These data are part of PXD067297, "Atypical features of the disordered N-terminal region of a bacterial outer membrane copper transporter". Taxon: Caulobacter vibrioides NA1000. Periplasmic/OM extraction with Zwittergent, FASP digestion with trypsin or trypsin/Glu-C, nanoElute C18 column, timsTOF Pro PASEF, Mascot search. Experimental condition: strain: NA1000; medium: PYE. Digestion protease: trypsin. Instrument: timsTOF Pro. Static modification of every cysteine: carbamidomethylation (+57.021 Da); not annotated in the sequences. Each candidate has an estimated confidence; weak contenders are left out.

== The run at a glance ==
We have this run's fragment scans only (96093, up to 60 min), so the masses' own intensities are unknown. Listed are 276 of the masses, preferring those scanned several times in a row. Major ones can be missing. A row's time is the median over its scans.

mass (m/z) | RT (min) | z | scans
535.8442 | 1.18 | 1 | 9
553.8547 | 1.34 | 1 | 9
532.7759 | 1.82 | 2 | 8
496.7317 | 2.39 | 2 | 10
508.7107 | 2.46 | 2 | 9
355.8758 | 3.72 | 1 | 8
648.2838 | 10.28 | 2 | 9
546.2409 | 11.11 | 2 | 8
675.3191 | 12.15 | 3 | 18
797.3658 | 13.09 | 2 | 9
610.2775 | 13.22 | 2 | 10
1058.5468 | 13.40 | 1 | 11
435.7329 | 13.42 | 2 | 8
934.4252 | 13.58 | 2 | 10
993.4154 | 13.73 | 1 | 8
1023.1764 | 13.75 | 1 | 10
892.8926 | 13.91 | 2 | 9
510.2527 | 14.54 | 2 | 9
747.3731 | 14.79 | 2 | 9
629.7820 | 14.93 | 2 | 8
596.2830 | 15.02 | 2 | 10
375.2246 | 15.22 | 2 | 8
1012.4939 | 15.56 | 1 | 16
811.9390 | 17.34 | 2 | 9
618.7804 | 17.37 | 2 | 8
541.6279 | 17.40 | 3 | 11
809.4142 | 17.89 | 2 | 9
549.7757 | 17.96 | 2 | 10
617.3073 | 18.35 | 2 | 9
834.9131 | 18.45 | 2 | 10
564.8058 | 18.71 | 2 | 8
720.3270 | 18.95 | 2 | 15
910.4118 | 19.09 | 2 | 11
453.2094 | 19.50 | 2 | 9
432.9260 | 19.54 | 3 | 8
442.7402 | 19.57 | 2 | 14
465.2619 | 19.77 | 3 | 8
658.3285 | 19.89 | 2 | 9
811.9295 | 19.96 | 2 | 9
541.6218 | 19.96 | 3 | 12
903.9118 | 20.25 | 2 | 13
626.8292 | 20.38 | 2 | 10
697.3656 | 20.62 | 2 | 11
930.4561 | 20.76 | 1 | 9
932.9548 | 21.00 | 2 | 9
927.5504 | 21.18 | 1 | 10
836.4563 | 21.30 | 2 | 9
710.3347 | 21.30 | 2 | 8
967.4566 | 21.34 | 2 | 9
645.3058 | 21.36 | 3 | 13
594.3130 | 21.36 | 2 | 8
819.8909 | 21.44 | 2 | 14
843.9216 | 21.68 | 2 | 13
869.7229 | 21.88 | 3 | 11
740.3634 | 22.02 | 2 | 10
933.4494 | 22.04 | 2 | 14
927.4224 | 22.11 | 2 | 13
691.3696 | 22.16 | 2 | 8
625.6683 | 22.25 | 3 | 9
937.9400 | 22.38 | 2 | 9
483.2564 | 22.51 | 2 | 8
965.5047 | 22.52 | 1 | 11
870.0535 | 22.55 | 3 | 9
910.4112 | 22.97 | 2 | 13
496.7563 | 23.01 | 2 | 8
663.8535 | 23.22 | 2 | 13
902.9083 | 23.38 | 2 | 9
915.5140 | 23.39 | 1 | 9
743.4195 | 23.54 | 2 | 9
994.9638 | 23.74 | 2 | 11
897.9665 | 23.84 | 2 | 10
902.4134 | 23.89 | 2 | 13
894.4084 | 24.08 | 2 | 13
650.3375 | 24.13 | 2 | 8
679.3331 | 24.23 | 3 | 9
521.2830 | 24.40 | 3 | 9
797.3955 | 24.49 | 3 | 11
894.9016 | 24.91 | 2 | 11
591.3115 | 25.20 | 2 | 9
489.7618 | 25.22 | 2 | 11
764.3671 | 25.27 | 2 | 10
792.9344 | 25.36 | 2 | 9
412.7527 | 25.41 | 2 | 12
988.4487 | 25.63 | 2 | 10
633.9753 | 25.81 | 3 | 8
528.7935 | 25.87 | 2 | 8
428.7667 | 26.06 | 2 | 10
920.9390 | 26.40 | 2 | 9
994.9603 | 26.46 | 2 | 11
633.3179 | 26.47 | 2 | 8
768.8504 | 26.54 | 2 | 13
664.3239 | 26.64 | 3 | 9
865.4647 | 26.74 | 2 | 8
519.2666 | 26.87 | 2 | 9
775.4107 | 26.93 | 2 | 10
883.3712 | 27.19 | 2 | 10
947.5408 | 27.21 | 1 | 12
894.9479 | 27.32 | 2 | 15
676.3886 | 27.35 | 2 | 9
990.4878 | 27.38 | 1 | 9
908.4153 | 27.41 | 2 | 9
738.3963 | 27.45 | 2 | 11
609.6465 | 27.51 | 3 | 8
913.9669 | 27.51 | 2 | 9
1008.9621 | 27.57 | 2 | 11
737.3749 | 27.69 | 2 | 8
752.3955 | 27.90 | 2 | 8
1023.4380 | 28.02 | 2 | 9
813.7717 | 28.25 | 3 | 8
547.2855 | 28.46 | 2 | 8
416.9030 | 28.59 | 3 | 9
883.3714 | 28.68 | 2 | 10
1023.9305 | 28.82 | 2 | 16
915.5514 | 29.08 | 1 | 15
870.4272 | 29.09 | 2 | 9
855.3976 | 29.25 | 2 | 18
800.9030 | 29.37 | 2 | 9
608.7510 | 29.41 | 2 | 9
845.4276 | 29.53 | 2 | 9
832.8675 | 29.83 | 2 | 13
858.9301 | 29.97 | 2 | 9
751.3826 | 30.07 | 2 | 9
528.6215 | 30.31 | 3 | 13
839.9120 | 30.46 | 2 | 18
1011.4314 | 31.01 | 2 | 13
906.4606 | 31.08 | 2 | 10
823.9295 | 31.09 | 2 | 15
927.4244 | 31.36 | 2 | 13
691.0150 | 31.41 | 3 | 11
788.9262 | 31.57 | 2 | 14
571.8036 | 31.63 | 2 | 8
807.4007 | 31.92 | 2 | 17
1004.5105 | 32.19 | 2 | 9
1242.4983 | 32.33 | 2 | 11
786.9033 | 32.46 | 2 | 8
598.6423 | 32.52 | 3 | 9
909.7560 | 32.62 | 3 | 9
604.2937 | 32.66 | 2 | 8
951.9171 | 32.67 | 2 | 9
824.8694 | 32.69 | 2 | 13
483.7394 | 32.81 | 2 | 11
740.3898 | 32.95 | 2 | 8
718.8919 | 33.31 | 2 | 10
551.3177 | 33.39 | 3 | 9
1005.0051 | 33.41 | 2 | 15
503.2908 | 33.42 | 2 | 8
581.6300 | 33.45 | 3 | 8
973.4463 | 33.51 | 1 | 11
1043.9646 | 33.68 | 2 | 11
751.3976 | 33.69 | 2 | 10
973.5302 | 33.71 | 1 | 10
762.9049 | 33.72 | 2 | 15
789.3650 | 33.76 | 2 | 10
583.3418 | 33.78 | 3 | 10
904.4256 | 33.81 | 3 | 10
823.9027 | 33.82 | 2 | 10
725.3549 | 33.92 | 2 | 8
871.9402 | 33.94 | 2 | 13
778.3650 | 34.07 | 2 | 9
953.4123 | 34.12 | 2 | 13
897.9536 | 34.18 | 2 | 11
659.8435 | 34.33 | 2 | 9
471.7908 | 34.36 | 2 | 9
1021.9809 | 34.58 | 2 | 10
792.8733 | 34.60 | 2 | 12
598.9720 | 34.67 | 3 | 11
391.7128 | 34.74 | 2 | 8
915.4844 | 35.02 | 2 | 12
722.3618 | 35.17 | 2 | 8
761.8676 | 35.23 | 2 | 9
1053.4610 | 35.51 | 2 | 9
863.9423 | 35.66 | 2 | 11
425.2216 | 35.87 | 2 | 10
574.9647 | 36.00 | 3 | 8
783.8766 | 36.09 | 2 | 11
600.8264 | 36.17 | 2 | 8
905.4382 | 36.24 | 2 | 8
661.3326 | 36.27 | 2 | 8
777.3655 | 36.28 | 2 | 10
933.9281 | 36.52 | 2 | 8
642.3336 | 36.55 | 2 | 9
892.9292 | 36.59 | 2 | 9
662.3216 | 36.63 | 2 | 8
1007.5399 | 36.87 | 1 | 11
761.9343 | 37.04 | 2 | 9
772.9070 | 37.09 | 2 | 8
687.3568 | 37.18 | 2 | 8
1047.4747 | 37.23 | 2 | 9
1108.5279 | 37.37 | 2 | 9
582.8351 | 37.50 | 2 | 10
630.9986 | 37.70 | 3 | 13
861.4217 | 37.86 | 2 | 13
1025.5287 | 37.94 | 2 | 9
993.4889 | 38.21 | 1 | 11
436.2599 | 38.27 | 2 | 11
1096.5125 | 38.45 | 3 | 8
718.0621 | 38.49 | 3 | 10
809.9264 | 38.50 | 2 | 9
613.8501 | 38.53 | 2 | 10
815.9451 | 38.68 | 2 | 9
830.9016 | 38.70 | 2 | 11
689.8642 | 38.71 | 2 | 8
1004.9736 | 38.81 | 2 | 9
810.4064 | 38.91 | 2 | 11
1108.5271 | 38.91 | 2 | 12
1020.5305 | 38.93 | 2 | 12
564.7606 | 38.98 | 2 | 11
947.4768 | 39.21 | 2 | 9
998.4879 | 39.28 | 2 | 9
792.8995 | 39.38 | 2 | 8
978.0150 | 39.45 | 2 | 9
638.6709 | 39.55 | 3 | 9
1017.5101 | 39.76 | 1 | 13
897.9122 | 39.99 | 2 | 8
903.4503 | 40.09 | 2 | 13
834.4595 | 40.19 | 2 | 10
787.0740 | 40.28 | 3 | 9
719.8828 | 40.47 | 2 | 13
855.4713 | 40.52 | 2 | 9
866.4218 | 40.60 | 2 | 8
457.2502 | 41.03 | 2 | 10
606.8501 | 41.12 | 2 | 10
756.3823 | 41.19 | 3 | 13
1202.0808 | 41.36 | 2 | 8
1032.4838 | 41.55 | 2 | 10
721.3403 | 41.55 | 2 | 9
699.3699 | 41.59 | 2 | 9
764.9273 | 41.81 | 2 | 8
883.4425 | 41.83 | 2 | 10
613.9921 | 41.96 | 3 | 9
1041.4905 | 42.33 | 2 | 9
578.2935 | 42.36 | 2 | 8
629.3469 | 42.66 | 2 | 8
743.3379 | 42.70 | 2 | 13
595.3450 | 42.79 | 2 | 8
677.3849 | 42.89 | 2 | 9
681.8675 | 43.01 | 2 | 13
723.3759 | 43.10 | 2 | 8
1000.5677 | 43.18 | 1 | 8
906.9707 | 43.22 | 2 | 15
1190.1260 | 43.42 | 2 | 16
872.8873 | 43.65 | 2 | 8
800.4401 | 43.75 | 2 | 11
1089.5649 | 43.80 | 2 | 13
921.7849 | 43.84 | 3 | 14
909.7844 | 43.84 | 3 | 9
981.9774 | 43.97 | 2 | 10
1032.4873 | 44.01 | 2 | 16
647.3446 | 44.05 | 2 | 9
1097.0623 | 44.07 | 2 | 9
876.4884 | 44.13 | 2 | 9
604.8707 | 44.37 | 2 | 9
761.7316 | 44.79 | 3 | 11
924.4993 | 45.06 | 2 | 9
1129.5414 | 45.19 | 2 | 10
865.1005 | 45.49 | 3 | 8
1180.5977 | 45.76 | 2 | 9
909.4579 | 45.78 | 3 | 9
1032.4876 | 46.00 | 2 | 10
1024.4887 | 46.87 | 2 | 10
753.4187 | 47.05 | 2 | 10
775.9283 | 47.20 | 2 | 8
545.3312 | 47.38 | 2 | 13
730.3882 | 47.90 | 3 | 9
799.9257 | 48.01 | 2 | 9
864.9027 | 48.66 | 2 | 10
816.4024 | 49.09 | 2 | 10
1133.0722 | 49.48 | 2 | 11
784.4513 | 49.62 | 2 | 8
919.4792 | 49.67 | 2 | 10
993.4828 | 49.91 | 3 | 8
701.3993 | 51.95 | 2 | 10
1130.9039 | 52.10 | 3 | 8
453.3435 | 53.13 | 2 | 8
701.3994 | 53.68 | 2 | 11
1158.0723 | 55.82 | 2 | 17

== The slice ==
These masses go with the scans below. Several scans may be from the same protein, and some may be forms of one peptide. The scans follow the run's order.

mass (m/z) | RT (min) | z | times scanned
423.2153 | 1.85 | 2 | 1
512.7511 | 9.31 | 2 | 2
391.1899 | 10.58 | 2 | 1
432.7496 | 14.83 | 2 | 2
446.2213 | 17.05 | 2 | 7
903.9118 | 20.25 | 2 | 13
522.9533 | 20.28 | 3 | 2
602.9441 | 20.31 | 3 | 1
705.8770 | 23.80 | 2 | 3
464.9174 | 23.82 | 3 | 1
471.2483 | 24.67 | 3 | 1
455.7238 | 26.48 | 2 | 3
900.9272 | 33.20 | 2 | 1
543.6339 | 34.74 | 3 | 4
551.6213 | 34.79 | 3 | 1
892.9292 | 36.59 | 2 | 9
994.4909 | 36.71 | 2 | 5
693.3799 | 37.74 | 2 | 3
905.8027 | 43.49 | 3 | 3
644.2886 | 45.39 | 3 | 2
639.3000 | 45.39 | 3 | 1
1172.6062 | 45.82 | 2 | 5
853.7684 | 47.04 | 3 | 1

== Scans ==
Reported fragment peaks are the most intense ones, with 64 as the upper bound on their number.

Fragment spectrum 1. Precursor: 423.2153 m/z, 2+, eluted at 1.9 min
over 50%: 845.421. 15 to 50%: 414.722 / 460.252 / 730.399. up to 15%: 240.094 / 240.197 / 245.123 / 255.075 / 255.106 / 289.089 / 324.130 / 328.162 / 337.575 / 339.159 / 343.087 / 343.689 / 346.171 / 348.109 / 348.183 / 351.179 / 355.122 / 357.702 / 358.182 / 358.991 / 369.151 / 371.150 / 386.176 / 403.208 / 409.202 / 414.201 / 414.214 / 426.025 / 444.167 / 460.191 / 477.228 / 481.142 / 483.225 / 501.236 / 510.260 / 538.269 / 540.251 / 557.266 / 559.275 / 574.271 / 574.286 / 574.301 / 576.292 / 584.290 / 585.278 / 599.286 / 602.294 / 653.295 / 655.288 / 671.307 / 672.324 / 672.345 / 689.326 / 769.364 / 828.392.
Marked peaks:
y4 460.252
y5 +N 574.301
y6 +R 730.399
b3 +DRN 386.176
b4 +P 483.225
b6 +TS 671.307
y2-NH3 245.123
y3-NH3 346.171
y5-NH3 557.266
b2-NH3 255.106
b3-NH3 369.151
b6-H2O 653.295
a3 358.182
p-H2O++ 414.214
p 845.421
Candidate peptides:
1. DRNPTSR: very high, 98%

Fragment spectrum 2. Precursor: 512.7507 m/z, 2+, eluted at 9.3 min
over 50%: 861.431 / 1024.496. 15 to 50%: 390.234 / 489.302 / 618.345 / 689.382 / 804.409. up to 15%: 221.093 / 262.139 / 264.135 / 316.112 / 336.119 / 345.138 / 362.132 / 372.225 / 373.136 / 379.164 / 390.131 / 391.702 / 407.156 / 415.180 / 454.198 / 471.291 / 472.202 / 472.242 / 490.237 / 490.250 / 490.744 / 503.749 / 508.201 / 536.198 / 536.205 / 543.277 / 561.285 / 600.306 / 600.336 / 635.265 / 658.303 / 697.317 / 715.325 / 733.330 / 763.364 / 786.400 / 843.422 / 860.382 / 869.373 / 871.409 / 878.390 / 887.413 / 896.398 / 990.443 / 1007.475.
Marked peaks:
y2 +DK 262.139
y3 +K 390.234
y4 +V 489.302
y5 +E 618.345
y6 +A 689.382
y7 +D 804.409
y8 +G 861.431
b2 +YG 221.093
b3 +D 336.119
b4 +A 407.156
b5 +E 536.198
b6 +V 635.265
b7 +K 763.364
b8 +D 878.390
y3-H2O 372.225
y4-H2O 471.291
y5-H2O 600.336
y7-H2O 786.400
y8-H2O 843.422
b8-H2O 860.382
a4 379.164
a5 508.201
p-H2O++ 503.749
p 1024.496
internal DAE 316.112
internal GDAE 373.136
internal DAEV 415.180
internal EVKD 472.242
Candidate peptides:
1. YGDAEVKDK: very high, 99%

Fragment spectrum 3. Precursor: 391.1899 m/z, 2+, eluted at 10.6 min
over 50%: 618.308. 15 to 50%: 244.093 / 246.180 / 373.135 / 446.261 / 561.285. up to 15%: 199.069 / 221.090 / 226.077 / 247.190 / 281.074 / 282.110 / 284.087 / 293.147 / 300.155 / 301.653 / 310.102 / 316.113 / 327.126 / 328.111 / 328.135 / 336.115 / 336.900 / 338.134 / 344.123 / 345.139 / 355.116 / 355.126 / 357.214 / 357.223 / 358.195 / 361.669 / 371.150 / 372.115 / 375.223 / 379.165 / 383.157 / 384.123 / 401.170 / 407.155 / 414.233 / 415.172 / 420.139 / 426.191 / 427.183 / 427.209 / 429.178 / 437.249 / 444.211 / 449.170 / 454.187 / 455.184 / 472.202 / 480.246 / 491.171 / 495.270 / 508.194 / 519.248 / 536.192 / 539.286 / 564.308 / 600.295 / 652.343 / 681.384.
Compared with scan 2, the neutral mass is about 243.12 Da lighter. Shared peaks include scan 2's b2, b3, b4 and b5. Shifted by that mass: that scan's y4 to 246.180 (y2 here), y5 to 375.223 (y3 here), y6 to 446.261 (y4 here), y7 to 561.285 (y5 here), y8 to 618.308 (y6 here).
Marked peaks:
y2 +VK 246.180
y3 +E 375.223
y4 +A 446.261
y5 +D 561.285
y6 +G 618.308
b2 +YG 221.090
b3 +D 336.115
b4 +A 407.155
b5 +E 536.192
y3-H2O 357.214
y3-NH3 358.195
y6-H2O 600.295
internal GDA 244.093
internal AEV 300.155
internal DAE 316.113
internal GDAE 373.135
Candidate peptides:
1. YGDAEVK: very high, 99%

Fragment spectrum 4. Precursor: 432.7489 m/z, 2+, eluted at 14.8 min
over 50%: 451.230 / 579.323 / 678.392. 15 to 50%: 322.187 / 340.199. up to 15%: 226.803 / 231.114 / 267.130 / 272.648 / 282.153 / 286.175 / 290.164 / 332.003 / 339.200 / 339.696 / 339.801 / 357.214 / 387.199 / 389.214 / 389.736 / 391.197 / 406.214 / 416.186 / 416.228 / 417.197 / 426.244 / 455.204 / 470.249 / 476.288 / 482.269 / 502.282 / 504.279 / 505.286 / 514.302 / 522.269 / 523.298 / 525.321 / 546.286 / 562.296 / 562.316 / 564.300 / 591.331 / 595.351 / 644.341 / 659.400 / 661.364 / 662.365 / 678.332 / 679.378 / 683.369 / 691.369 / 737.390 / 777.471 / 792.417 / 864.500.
Marked peaks:
y2 +FR 322.187
y3 +E 451.230
y4 +K 579.323
y4++ 290.164
y5 +V 678.392
y5++ 339.696
b3 +SVV 286.175
y4-NH3 562.296
y5-NH3 661.364
internal VKE-H2O 339.200
internal VKE 357.214
internal VKEF 504.279
Candidate peptides:
1. SVVKEFR: very high, 99%

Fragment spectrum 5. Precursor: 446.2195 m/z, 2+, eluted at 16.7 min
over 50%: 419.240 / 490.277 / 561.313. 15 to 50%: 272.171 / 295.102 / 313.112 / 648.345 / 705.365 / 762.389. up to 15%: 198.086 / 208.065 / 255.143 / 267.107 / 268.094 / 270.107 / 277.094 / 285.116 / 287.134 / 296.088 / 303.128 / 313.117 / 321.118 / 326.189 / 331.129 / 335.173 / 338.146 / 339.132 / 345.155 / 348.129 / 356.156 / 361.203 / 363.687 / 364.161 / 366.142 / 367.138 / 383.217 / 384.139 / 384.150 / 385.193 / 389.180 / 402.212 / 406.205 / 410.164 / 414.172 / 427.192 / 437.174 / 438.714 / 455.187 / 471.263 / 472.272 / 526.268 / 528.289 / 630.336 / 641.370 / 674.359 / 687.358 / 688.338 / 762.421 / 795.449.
Marked peaks:
y2 +PR 272.171
y3 +F 419.240
y4 +A 490.277
y5 +A 561.313
y6 +S 648.345
y7 +G 705.365
y8 +G 762.389
y2-NH3 255.143
y3-NH3 402.212
y6-H2O 630.336
y7-H2O 687.358
y7-NH3 688.338
b4-H2O 313.112
b5-H2O 384.150
b6-H2O 455.187
internal GSAA 287.134
Candidate peptides:
1. EGGSAAFPR: very high, 99%

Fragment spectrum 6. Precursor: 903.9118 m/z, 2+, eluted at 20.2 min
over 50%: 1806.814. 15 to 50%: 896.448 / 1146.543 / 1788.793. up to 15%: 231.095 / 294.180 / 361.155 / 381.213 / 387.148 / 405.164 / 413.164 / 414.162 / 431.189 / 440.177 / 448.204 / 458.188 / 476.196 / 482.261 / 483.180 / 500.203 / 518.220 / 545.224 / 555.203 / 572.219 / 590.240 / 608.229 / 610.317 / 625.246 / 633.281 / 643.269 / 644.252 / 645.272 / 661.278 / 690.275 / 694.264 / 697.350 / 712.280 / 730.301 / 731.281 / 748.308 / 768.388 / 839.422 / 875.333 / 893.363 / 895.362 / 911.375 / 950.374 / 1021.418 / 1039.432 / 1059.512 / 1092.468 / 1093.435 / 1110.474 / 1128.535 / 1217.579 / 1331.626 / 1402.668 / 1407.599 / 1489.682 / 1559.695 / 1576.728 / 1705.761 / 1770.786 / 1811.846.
Marked peaks:
y2 +FK 294.180
y3 +S 381.213
y4 +T 482.261
y5 +Q 610.317
y6 +S 697.350
y7 +A 768.388
y8 +A 839.422
y9 +G 896.448
y10 +Y 1059.512
y11 +S 1146.543
y12 +A 1217.579
y13 +N 1331.626
y14 +A 1402.668
y15 +S 1489.682
y16 +S 1576.728
y17 +E 1705.761
b2 +TE 231.095
b4 +SS 405.164
b5 +A 476.196
b6 +N 590.240
b7 +A 661.278
b8 +S 748.308
b9 +Y 911.375
b11 +GA 1039.432
b12 +A 1110.474
y11-H2O 1128.535
y16-NH3 1559.695
b4-H2O 387.148
b5-H2O 458.188
b7-H2O 643.269
b7-NH3 644.252
b8-H2O 730.301
b8-NH3 731.281
b9-H2O 893.363
b10-H2O 950.374
b11-H2O 1021.418
b12-H2O 1092.468
b12-NH3 1093.435
a5 448.204
a7 633.281
p 1806.814
Candidate peptides:
1. TESSANASYGAASQTSFK: very high, 99%

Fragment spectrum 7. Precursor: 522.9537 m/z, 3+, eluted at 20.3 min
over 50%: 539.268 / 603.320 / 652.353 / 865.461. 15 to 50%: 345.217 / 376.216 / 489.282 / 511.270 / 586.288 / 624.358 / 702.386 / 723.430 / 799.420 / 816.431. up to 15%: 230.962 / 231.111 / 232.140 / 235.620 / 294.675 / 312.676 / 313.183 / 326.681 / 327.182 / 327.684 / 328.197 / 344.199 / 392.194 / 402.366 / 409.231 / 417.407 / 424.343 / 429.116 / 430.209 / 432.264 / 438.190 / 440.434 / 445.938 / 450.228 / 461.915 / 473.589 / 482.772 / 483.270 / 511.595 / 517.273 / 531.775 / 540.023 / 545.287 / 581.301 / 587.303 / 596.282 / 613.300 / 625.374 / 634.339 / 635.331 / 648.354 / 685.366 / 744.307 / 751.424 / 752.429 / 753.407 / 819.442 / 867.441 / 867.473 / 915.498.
Marked peaks:
y2 +GR 232.140
y4 +SI 432.264
y5 +G 489.282
y6 +N 603.320
y7 +V 702.386
y8 +N 816.431
y9 +V 915.498
b5 539.268
b6 +L 652.353
b6++ 326.681
b7 +V 751.424
b7++ 376.216
b8 +N 865.461
b9++ +V 482.772
y3-NH3 328.197
y6-NH3 586.288
y7-NH3 685.366
y8-NH3 799.420
b4-H2O 450.228
b6-H2O 634.339
b6-NH3 635.331
a5 511.270
a6 624.358
a7 723.430
p-NH3+++ 517.273
Candidate peptides:
1. RHSSALVNVNGSIGR: very high, 99%

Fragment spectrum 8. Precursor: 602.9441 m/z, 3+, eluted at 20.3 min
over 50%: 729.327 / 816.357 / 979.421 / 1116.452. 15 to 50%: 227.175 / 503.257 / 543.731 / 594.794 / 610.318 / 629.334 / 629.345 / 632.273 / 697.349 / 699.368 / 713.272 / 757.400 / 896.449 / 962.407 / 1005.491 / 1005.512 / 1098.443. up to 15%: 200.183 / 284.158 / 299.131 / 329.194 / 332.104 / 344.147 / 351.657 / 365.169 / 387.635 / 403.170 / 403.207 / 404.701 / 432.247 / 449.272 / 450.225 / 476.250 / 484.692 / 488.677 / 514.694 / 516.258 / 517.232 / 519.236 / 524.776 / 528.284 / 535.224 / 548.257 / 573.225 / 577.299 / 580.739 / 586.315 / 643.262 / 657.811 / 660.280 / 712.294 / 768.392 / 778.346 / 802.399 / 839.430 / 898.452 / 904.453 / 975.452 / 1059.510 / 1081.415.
Same neutral mass as scan 6, in a different charge state and at about the same time. Shared peaks include that scan's y5, y6, y7, y8, y9 and y10.
Marked peaks:
y5 610.318
y6 +S 697.349
y7 +A 768.392
y8 +A 839.430
y9 +G 896.449
y10 +Y 1059.510
y13-NH3++ 657.811
b6-NH3 573.225
b7-H2O 643.262
Candidate peptides:
1. TESSANASYGAASQTSFK: high, 90%
Looks chimeric with: LIYSPNDNNR, charge 2, m/z 603.30; its peaks: b2 227.175, y3 403.207, y5 632.273, y6 729.327, y7 816.357, y8 979.421

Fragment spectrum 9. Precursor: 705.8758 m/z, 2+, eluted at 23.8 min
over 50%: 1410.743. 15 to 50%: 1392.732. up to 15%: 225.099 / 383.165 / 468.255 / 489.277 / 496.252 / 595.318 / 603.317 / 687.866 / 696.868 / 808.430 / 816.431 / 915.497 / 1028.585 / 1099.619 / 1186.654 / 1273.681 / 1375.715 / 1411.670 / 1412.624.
Against scan 7, this peptide measures about 156.10 Da lighter. Shared peaks include scan 7's y5, y6, y8 and y9. Shifted by that mass: that scan's b5 to 383.165 (b4 here), b6 to 496.252 (b5 here), b7 to 595.318 (b6 here).
Marked peaks:
y5 489.277
y6 +N 603.317
y8 +NV 816.431
y9 +V 915.497
y10 +L 1028.585
y11 +A 1099.619
y12 +S 1186.654
y13 +S 1273.681
b2 +HS 225.099
b4 +SA 383.165
b5 +L 496.252
b6 +V 595.318
b8 +NV 808.430
a5 468.255
p-H2O++ 696.868
p 1410.743
Candidate peptides:
1. HSSALVNVNGSIGR: very high, 99%

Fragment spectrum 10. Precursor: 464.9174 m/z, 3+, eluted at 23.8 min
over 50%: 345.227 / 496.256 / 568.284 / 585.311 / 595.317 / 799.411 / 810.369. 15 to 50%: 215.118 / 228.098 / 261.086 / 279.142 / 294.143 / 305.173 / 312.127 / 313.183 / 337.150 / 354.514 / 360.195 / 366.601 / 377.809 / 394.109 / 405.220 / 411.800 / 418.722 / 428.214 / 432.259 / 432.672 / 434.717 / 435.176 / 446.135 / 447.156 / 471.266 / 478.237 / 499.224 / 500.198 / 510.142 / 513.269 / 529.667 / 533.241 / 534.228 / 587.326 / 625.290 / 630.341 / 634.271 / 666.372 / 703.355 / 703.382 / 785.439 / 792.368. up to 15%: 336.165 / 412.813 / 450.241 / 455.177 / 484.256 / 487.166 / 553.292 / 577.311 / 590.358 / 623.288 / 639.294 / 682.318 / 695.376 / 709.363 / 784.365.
Compared with scan 9, this peptide measures about 18.01 Da lighter. Shared peaks include that scan's b5 and b6. Shifted by that mass: scan 9's y5 to 471.266, y6 to 585.311.
Marked peaks:
y3 +IGR 345.227
y5 +GS[-18.0106] 471.266
y6 +N 585.311
b3 +HSS 312.127
b5 +AL 496.256
b6 +V 595.317
b7 +N 709.363
y2-NH3 215.118
y6-NH3 568.284
y7-H2O 666.372
b5-H2O 478.237
b6-H2O 577.311
Candidate peptides:
1. HSSALVNVNGS[-18.0106]IGR: moderate, 75%
2. something else: very low, 25%

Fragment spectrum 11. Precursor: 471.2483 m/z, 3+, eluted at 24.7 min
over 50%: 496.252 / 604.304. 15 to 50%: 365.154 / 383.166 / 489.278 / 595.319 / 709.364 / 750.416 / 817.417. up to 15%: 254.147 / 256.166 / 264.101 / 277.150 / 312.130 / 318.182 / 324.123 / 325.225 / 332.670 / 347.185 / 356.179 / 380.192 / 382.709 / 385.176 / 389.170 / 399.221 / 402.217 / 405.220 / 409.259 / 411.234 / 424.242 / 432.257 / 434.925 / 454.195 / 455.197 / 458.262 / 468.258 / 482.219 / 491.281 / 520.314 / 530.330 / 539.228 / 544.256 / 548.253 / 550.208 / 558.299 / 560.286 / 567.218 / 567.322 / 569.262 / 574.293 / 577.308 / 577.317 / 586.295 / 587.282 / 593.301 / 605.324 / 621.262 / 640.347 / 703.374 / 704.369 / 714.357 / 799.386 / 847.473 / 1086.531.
Relative to scan 9, the neutral mass is about 0.99 Da heavier. The peaks in common include scan 9's b4, b5, b6 and y5. Shifted by that mass: that scan's y6 to 604.304, y8 to 817.417.
Marked peaks:
y4 432.257
y5 +G 489.278
y6 +N[+0.9840] 604.304
y7 +V 703.374
y8 +N 817.417
b3 +HSS 312.130
b4 +A 383.166
b5 +L 496.252
b6 +V 595.319
b7 +N 709.364
y6-H2O 586.295
y6-NH3 587.282
b4-H2O 365.154
b6-H2O 577.308
a5 468.258
a6 567.322
Candidate peptides:
1. HSSALVNVN[+0.9840]GSIGR: very high, 99%

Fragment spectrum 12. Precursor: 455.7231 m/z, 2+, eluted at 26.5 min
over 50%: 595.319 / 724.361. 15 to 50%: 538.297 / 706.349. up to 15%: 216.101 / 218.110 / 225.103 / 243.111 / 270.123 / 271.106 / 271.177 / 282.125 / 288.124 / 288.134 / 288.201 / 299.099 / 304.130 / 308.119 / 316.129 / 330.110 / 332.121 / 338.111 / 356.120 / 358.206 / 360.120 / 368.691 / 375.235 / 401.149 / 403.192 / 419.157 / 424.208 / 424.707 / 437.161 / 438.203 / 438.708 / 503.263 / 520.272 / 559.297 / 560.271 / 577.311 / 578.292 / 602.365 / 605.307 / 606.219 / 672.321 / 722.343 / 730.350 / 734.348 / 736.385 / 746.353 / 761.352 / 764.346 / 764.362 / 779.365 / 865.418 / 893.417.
Marked peaks:
y2 +IR 288.201
y3 +S 375.235
y4 +Y 538.297
y5 +G 595.319
y6 +E 724.361
b2 +WE 316.129
y2-NH3 271.177
y3-NH3 358.206
y5-H2O 577.311
y5-NH3 578.292
y6-H2O 706.349
a2 288.134
Candidate peptides:
1. WEGYSIR: very high, 99%

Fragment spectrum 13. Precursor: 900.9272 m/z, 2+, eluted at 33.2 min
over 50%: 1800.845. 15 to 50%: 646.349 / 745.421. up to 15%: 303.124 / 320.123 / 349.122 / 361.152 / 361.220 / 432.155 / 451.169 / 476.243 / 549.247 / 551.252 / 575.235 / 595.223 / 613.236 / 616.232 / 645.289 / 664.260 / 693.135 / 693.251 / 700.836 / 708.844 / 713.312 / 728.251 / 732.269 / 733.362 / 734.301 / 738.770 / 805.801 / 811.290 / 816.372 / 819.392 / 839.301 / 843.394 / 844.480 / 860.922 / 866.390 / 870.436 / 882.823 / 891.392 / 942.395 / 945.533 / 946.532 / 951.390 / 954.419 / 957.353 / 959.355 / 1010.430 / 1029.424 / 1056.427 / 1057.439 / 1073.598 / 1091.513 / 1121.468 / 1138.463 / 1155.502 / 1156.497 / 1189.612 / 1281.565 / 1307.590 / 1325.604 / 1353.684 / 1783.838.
Marked peaks:
y3 +VSR 361.220
y4 +D 476.243
y6 +GL 646.349
y7 +V 745.421
y8 +V 844.480
y9 +T 945.533
y10 +Q 1073.598
b4 349.122
b6 +TY 613.236
b7 +D 728.251
b9 +QT 957.353
b10 +V 1056.427
b11 +V 1155.502
b13 +GL 1325.604
b5-H2O 432.155
b6-H2O 595.223
b7-CH4SO 664.260
b8-NH3 839.301
b11-NH3 1138.463
b13-H2O 1307.590
p 1800.845
b11 isotope 1156.497
Candidate peptides:
1. SGGM[+15.9949]TYDQTVVGLDVSR: very high, 99%

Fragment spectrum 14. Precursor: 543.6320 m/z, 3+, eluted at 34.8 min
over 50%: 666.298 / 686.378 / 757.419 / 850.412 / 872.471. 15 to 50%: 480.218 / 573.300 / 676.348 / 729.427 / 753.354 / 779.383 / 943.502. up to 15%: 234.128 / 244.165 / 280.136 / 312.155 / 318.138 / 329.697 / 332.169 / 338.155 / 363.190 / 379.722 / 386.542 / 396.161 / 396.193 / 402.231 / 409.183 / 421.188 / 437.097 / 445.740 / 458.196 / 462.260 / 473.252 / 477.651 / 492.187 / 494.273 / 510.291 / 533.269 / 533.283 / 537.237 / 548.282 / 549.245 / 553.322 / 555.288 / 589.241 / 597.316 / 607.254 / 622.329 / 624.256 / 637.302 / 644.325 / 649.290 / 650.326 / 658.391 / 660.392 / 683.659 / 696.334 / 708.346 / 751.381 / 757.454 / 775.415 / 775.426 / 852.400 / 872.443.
Marked peaks:
y3 +SEK 363.190
y4 +V 462.260
y6 +DV 676.348
y7 +V 775.415
y8 +P 872.471
y9 +A 943.502
b5 573.300
b6 +L 686.378
b7 +A 757.419
b5-H2O 555.288
a6 658.391
a7 729.427
internal PVD 312.155
internal PVDVV 510.291
Candidate peptides:
1. SRLDTLAPVDVVSEK: very high, 99%
Looks chimeric with: AAHEAWLPGYMSAPK, charge 3, m/z 543.60; its peaks: y2 244.165, y4 402.231, b4 409.183, b5 480.218, b6 666.298, y6 696.334, y7 753.354, b7 779.383, y8 850.412

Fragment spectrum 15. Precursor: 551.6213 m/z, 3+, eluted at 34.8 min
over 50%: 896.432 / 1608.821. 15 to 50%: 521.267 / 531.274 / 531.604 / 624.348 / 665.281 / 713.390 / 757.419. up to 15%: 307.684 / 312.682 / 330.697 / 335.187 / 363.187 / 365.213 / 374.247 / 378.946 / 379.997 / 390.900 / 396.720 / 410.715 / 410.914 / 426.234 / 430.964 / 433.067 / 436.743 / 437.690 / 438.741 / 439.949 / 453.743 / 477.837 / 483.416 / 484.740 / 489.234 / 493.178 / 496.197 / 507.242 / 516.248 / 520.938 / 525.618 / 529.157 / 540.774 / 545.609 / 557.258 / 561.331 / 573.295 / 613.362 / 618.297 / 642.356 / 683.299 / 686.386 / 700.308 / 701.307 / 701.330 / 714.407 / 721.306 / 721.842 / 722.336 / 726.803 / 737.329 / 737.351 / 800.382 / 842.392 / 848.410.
Marked peaks:
y3 +SEK 363.187
y5 +VV 561.331
y6 +D[+23.9581] 700.308
y8 +PV 896.432
y10++ +LA 540.774
b5 573.295
b6 +L 686.386
b7 +A 757.419
b6-NH3++ 335.187
p-H2O+++ 545.609
Candidate peptides:
1. SRLDTLAPVDVVSEK + an aluminium ion in place of three protons (+23.958 Da) (site open): low, 40%
2. something else: low, 60%

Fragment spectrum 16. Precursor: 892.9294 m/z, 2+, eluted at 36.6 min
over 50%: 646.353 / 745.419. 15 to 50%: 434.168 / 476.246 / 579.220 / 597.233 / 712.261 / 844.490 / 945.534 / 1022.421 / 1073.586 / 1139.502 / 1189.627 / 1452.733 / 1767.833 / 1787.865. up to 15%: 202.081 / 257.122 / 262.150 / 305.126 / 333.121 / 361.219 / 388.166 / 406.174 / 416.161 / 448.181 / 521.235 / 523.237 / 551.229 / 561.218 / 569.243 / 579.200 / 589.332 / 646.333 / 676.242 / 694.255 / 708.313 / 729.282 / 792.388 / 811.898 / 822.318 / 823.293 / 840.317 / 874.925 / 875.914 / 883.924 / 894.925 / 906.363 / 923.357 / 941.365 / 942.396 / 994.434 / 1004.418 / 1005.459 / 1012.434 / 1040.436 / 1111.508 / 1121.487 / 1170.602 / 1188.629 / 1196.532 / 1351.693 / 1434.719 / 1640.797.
Compared with scan 13, this peptide measures about 16.00 Da lighter. Shared peaks include scan 13's y3, y4, y6, y7, y8, y9 and y10. Shifted by that mass: that scan's b4 to 333.121, b6 to 597.233, b7 to 712.261, b9 to 941.365, b10 to 1040.436.
Marked peaks:
y2 +SR 262.150
y3 +V 361.219
y4 +D 476.246
y5 +L 589.332
y6 +G 646.353
y7 +V 745.419
y8 +V 844.490
y9 +T 945.534
y10 +Q 1073.586
y11 +D 1188.629
y12 +Y 1351.693
y13 +T 1452.733
y14++ +M 792.388
y15 +G 1640.797
b3 +SGG 202.081
b4 +M 333.121
b5 +T 434.168
b6 +Y 597.233
b7 +D 712.261
b8 +Q 840.317
b9 +T 941.365
b10 +V 1040.436
b11 +V 1139.502
b12 +G 1196.532
y11-H2O 1170.602
y13-H2O 1434.719
y15-H2O++ 811.898
b5-H2O 416.161
b6-H2O 579.220
b7-H2O 694.255
b8-H2O 822.318
b8-NH3 823.293
b9-H2O 923.357
b10-H2O 1022.421
b11-H2O 1121.487
a4 305.126
a5 406.174
a10 1012.434
a11 1111.508
p-H2O++ 883.924
Candidate peptides:
1. SGGMTYDQTVVGLDVSR: very high, 99%

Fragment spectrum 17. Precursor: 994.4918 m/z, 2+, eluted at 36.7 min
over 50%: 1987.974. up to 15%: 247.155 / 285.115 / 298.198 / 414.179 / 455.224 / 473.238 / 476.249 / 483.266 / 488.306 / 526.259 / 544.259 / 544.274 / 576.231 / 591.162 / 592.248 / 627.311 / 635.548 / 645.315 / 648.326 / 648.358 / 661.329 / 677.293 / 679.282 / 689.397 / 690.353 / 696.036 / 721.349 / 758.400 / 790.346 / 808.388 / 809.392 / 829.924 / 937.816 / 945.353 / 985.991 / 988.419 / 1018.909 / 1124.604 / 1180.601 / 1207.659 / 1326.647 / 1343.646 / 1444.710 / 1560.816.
Marked peaks:
y4 476.249
y11 1180.601
y12 +Y 1343.646
y13 +T 1444.710
y15++ +TI 829.924
b7 544.274
b8 +T 645.315
b9 +Y 808.388
y12-NH3 1326.647
b7-H2O 526.259
b8-H2O 627.311
p-NH3++ 985.991
p 1987.974
Candidate peptides:
1. SGGGATITYGGYNTLVETAR: high, 90%

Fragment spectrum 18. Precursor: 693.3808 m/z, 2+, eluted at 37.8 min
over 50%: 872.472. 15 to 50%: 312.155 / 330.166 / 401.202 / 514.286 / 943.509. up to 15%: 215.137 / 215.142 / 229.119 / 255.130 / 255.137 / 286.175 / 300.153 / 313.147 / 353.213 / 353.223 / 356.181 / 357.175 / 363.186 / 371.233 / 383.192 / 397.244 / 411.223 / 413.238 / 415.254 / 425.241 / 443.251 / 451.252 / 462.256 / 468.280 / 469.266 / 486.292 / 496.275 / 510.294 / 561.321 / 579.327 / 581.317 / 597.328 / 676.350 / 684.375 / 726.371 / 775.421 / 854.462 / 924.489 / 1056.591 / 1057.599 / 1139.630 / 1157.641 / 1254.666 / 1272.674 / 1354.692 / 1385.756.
Against scan 14, the neutral mass is about 243.13 Da lighter. Shared peaks include scan 14's y3, y4, y6, y7, y8 and y9. Moved by the same mass: scan 14's b5 to 330.166 (b3 here), b6 to 443.251 (b4 here), b7 to 514.286 (b5 here).
Marked peaks:
y3 +SEK 363.186
y4 +V 462.256
y5 +V 561.321
y6 +D 676.350
y7 +V 775.421
y8 +P 872.472
y9 +A 943.509
y10 +L 1056.591
y11 +T 1157.641
y11++ 579.327
y12 +D 1272.674
b2 +LD 229.119
b3 +T 330.166
b4 +L 443.251
b5 +A 514.286
y8-H2O 854.462
y11-H2O 1139.630
y12-H2O 1254.666
b3-H2O 312.155
b4-H2O 425.241
b5-H2O 496.275
a4 415.254
a5 486.292
p-H2O++ 684.375
p 1385.756
internal TL 215.137
internal TLA 286.175
internal APVD 383.192
internal DTLA 401.202
internal PVDV 411.223
internal VDVV 413.238
internal PVDVV 510.294
internal PVDVVS 597.328
Candidate peptides:
1. LDTLAPVDVVSEK: very high, 99%

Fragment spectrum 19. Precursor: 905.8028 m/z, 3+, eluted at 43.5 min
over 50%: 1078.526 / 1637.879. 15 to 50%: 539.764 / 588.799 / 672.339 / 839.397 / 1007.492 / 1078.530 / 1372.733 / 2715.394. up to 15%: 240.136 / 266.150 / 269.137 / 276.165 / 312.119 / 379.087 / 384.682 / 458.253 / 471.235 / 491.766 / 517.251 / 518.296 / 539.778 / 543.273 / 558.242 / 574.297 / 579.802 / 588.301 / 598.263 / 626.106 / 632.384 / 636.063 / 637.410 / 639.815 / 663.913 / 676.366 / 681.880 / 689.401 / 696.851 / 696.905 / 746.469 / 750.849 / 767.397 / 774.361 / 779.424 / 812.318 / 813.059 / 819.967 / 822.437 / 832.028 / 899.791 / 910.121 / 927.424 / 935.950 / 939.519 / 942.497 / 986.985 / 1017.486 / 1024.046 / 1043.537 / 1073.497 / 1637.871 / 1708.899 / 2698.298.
Marked peaks:
y4 518.296
y12 1372.733
y15 +PPA 1637.871
y16 +A 1708.899
b4 471.235
b7++ +AEP 384.682
b8 +A 839.397
b10 +PA 1007.492
b11 +A 1078.526
b11++ 539.764
b12++ +P 588.301
b14++ +PA 672.339
b19++ 935.950
b19-NH3++ 927.424
p-H2O+++ 899.791
p 2715.394
internal APA 240.136
internal PAP 266.150
Candidate peptides:
1. RQDAAEPAPAAPPAPTAEETLLTEIR: high, 90%

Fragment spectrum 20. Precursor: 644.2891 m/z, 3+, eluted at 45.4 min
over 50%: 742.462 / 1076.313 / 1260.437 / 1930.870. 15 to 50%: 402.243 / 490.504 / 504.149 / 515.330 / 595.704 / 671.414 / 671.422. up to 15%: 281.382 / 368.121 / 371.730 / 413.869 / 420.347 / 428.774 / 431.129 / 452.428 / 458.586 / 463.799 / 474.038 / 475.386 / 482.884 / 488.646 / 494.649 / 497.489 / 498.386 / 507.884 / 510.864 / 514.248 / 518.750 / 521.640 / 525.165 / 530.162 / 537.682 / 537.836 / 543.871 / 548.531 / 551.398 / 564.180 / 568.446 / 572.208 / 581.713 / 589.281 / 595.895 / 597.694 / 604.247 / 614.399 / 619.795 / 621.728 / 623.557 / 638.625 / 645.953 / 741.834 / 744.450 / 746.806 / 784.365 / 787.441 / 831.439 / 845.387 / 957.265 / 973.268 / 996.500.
Marked peaks:
y3 +NLR 402.243
y4 +I 515.330
y5 +V 614.399
y6 +G 671.422
y7 +A 742.462
y7++ 371.730
y9++ +AI 463.799
y12++ +GSD[+52.9115] 619.795
b11 1076.313
b13 +IA 1260.437
Candidate peptides:
1. DGASAQYGSDAIAGVINLR, carrying an iron(III) ion in place of three protons (+52.911 Da) at an undetermined site: low, 40%
2. something else: low, 60%

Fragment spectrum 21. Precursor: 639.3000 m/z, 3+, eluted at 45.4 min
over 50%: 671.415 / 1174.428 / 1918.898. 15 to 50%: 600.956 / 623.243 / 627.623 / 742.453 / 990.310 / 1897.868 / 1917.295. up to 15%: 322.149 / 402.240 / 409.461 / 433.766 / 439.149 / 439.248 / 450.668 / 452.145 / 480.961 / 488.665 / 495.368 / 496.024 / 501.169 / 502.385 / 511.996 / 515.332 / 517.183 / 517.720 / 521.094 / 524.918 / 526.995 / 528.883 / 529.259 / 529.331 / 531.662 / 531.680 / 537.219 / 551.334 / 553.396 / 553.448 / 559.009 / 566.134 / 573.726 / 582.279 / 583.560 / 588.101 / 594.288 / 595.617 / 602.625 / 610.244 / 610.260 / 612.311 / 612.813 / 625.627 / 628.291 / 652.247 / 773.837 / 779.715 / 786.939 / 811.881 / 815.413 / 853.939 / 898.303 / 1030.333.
Marked peaks:
y3 +NLR 402.240
y4 +I 515.332
y6 +GV 671.415
y7 +A 742.453
y12++ 612.311
y18+++ 600.956
b10 990.310
b12 +AI 1174.428
y12++ isotope 612.813
Candidate peptides:
1. DGASAQYGSDAIAGVINLR, carrying a calcium ion in place of two protons (+37.947 Da) at an undetermined site: low, 40%
2. something else: low, 60%

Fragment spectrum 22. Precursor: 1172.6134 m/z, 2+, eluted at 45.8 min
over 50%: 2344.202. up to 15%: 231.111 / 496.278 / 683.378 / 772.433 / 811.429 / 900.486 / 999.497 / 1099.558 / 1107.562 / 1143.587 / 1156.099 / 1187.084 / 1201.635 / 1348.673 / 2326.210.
Marked peaks:
y7 772.433
y8 +Q 900.486
y11 +PGF 1201.635
b8 683.378
b10 +GA 811.429
b13 +QGF 1143.587
p 2344.202
Candidate peptides:
1. GPITTAAAGAQGFPGFQPSNVLSR: low, 60%
2. something else: low, 40%

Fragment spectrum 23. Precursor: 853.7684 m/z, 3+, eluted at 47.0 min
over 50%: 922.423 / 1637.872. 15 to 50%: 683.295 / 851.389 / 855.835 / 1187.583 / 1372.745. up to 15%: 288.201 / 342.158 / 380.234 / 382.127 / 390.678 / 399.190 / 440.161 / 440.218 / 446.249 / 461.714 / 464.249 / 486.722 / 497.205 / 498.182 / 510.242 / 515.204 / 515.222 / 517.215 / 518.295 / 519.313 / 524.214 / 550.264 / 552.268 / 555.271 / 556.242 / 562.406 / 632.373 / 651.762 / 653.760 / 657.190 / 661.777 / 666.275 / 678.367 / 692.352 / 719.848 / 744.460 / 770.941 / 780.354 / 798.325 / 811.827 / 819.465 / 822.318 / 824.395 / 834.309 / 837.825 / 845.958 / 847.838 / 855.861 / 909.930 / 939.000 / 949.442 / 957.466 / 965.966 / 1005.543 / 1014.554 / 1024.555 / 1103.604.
Compared with scan 19, this peptide measures about 156.10 Da lighter. The peaks in common include scan 19's y4, y12 and y15. Moved by the same mass: that scan's b8 to 683.295 (b7 here), b10 to 851.389 (b9 here), b11 to 922.423 (b10 here).
Marked peaks:
y2 +IR 288.201
y4 +TE 518.295
y6 +LL 744.460
y9 +EET 1103.604
y12 +PTA 1372.745
y15 +PPA 1637.872
y18++ +PAA 939.000
b5 515.204
b7 +PA 683.295
b8 +P 780.354
b9 +A 851.389
b10 +A 922.423
b13 +PPA 1187.583
y12-NH3++ 678.367
y16-H2O++ 845.958
y20-NH3++ 1014.554
b5-H2O 497.205
b5-NH3 498.182
b7-NH3 666.275
internal PTAE 399.190
internal PPAPT 464.249
Candidate peptides:
1. QDAAEPAPAAPPAPTAEETLLTEIR: high, 90%

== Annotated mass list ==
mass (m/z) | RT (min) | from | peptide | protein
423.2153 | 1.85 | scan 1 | DRNPTSR | TonB-dependent outer membrane receptor (A0A0H3C848)
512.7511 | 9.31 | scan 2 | YGDAEVKDK | TonB-dependent outer membrane receptor (A0A0H3C848)
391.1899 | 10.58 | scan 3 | YGDAEVK | TonB-dependent outer membrane receptor (A0A0H3C848)
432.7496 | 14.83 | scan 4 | SVVKEFR | mscL
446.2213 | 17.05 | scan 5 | EGGSAAFPR | TonB-dependent outer membrane receptor (A0A0H3C848)
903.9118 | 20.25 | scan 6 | TESSANASYGAASQTSFK | TonB-dependent outer membrane receptor (A0A0H3C848)
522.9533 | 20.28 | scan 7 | RHSSALVNVNGSIGR | TonB-dependent outer membrane receptor (A0A0H3C848)
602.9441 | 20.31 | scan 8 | TESSANASYGAASQTSFK | TonB-dependent outer membrane receptor (A0A0H3C848)
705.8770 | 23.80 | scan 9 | HSSALVNVNGSIGR | TonB-dependent outer membrane receptor (A0A0H3C848)
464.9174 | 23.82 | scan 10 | HSSALVNVNGS[-18.0106]IGR (uncertain) | TonB-dependent outer membrane receptor (A0A0H3C848), if the peptide is right
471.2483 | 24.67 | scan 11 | HSSALVNVN[+0.9840]GSIGR | TonB-dependent outer membrane receptor (A0A0H3C848)
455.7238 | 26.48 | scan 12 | WEGYSIR | TonB-dependent outer membrane receptor (A0A0H3C848)
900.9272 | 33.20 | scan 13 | SGGM[+15.9949]TYDQTVVGLDVSR | TonB-dependent outer membrane receptor (A0A0H3C848)
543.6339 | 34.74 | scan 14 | SRLDTLAPVDVVSEK | TonB-dependent outer membrane receptor (A0A0H3C848)
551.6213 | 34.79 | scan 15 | SRLDTLAPVDVVSEK plus an aluminium ion in place of three protons (+23.958 Da), site not determined (only a guess) | TonB-dependent outer membrane receptor (A0A0H3C848), if the peptide is right
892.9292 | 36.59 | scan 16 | SGGMTYDQTVVGLDVSR | TonB-dependent outer membrane receptor (A0A0H3C848)
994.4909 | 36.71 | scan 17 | SGGGATITYGGYNTLVETAR | TonB-dependent outer membrane receptor (A0A0H3C848)
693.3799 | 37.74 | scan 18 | LDTLAPVDVVSEK | TonB-dependent outer membrane receptor (A0A0H3C848)
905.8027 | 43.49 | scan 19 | RQDAAEPAPAAPPAPTAEETLLTEIR | mscL
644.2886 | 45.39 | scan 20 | DGASAQYGSDAIAGVINLR with an iron(III) ion in place of three protons (+52.911 Da); the site is not settled (only a guess) | TonB-dependent outer membrane receptor (A0A0H3C848), if the peptide is right
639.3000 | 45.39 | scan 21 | DGASAQYGSDAIAGVINLR with a calcium ion in place of two protons (+37.947 Da); the site is not settled (only a guess) | TonB-dependent outer membrane receptor (A0A0H3C848), if the peptide is right
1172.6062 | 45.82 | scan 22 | GPITTAAAGAQGFPGFQPSNVLSR (uncertain) | TonB-dependent outer membrane receptor (A0A0H3C848), if the peptide is right
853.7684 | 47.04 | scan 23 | QDAAEPAPAAPPAPTAEETLLTEIR | mscL

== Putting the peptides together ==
- Scans 1, 2, 3, 5, 6, 7, 8, 9, 11, 12, 13, 14, 16, 17 and 18: 12 peptides of TonB-dependent outer membrane receptor (CCNA_01738, A0A0H3C848). These scans cover residues 47-61, 118-132, 179-198, 235-241, 257-265, 291-299, 358-392 and 412-418 of its 809 residues. Scans 10, 15, 20, 21 and 22 may belong here too.
- Scans 4, 19 and 23: 3 peptides of Large-conductance mechanosensitive channel (mscL, B8H6A4). These scans cover residues 2-8 and 107-132 of its 139 residues.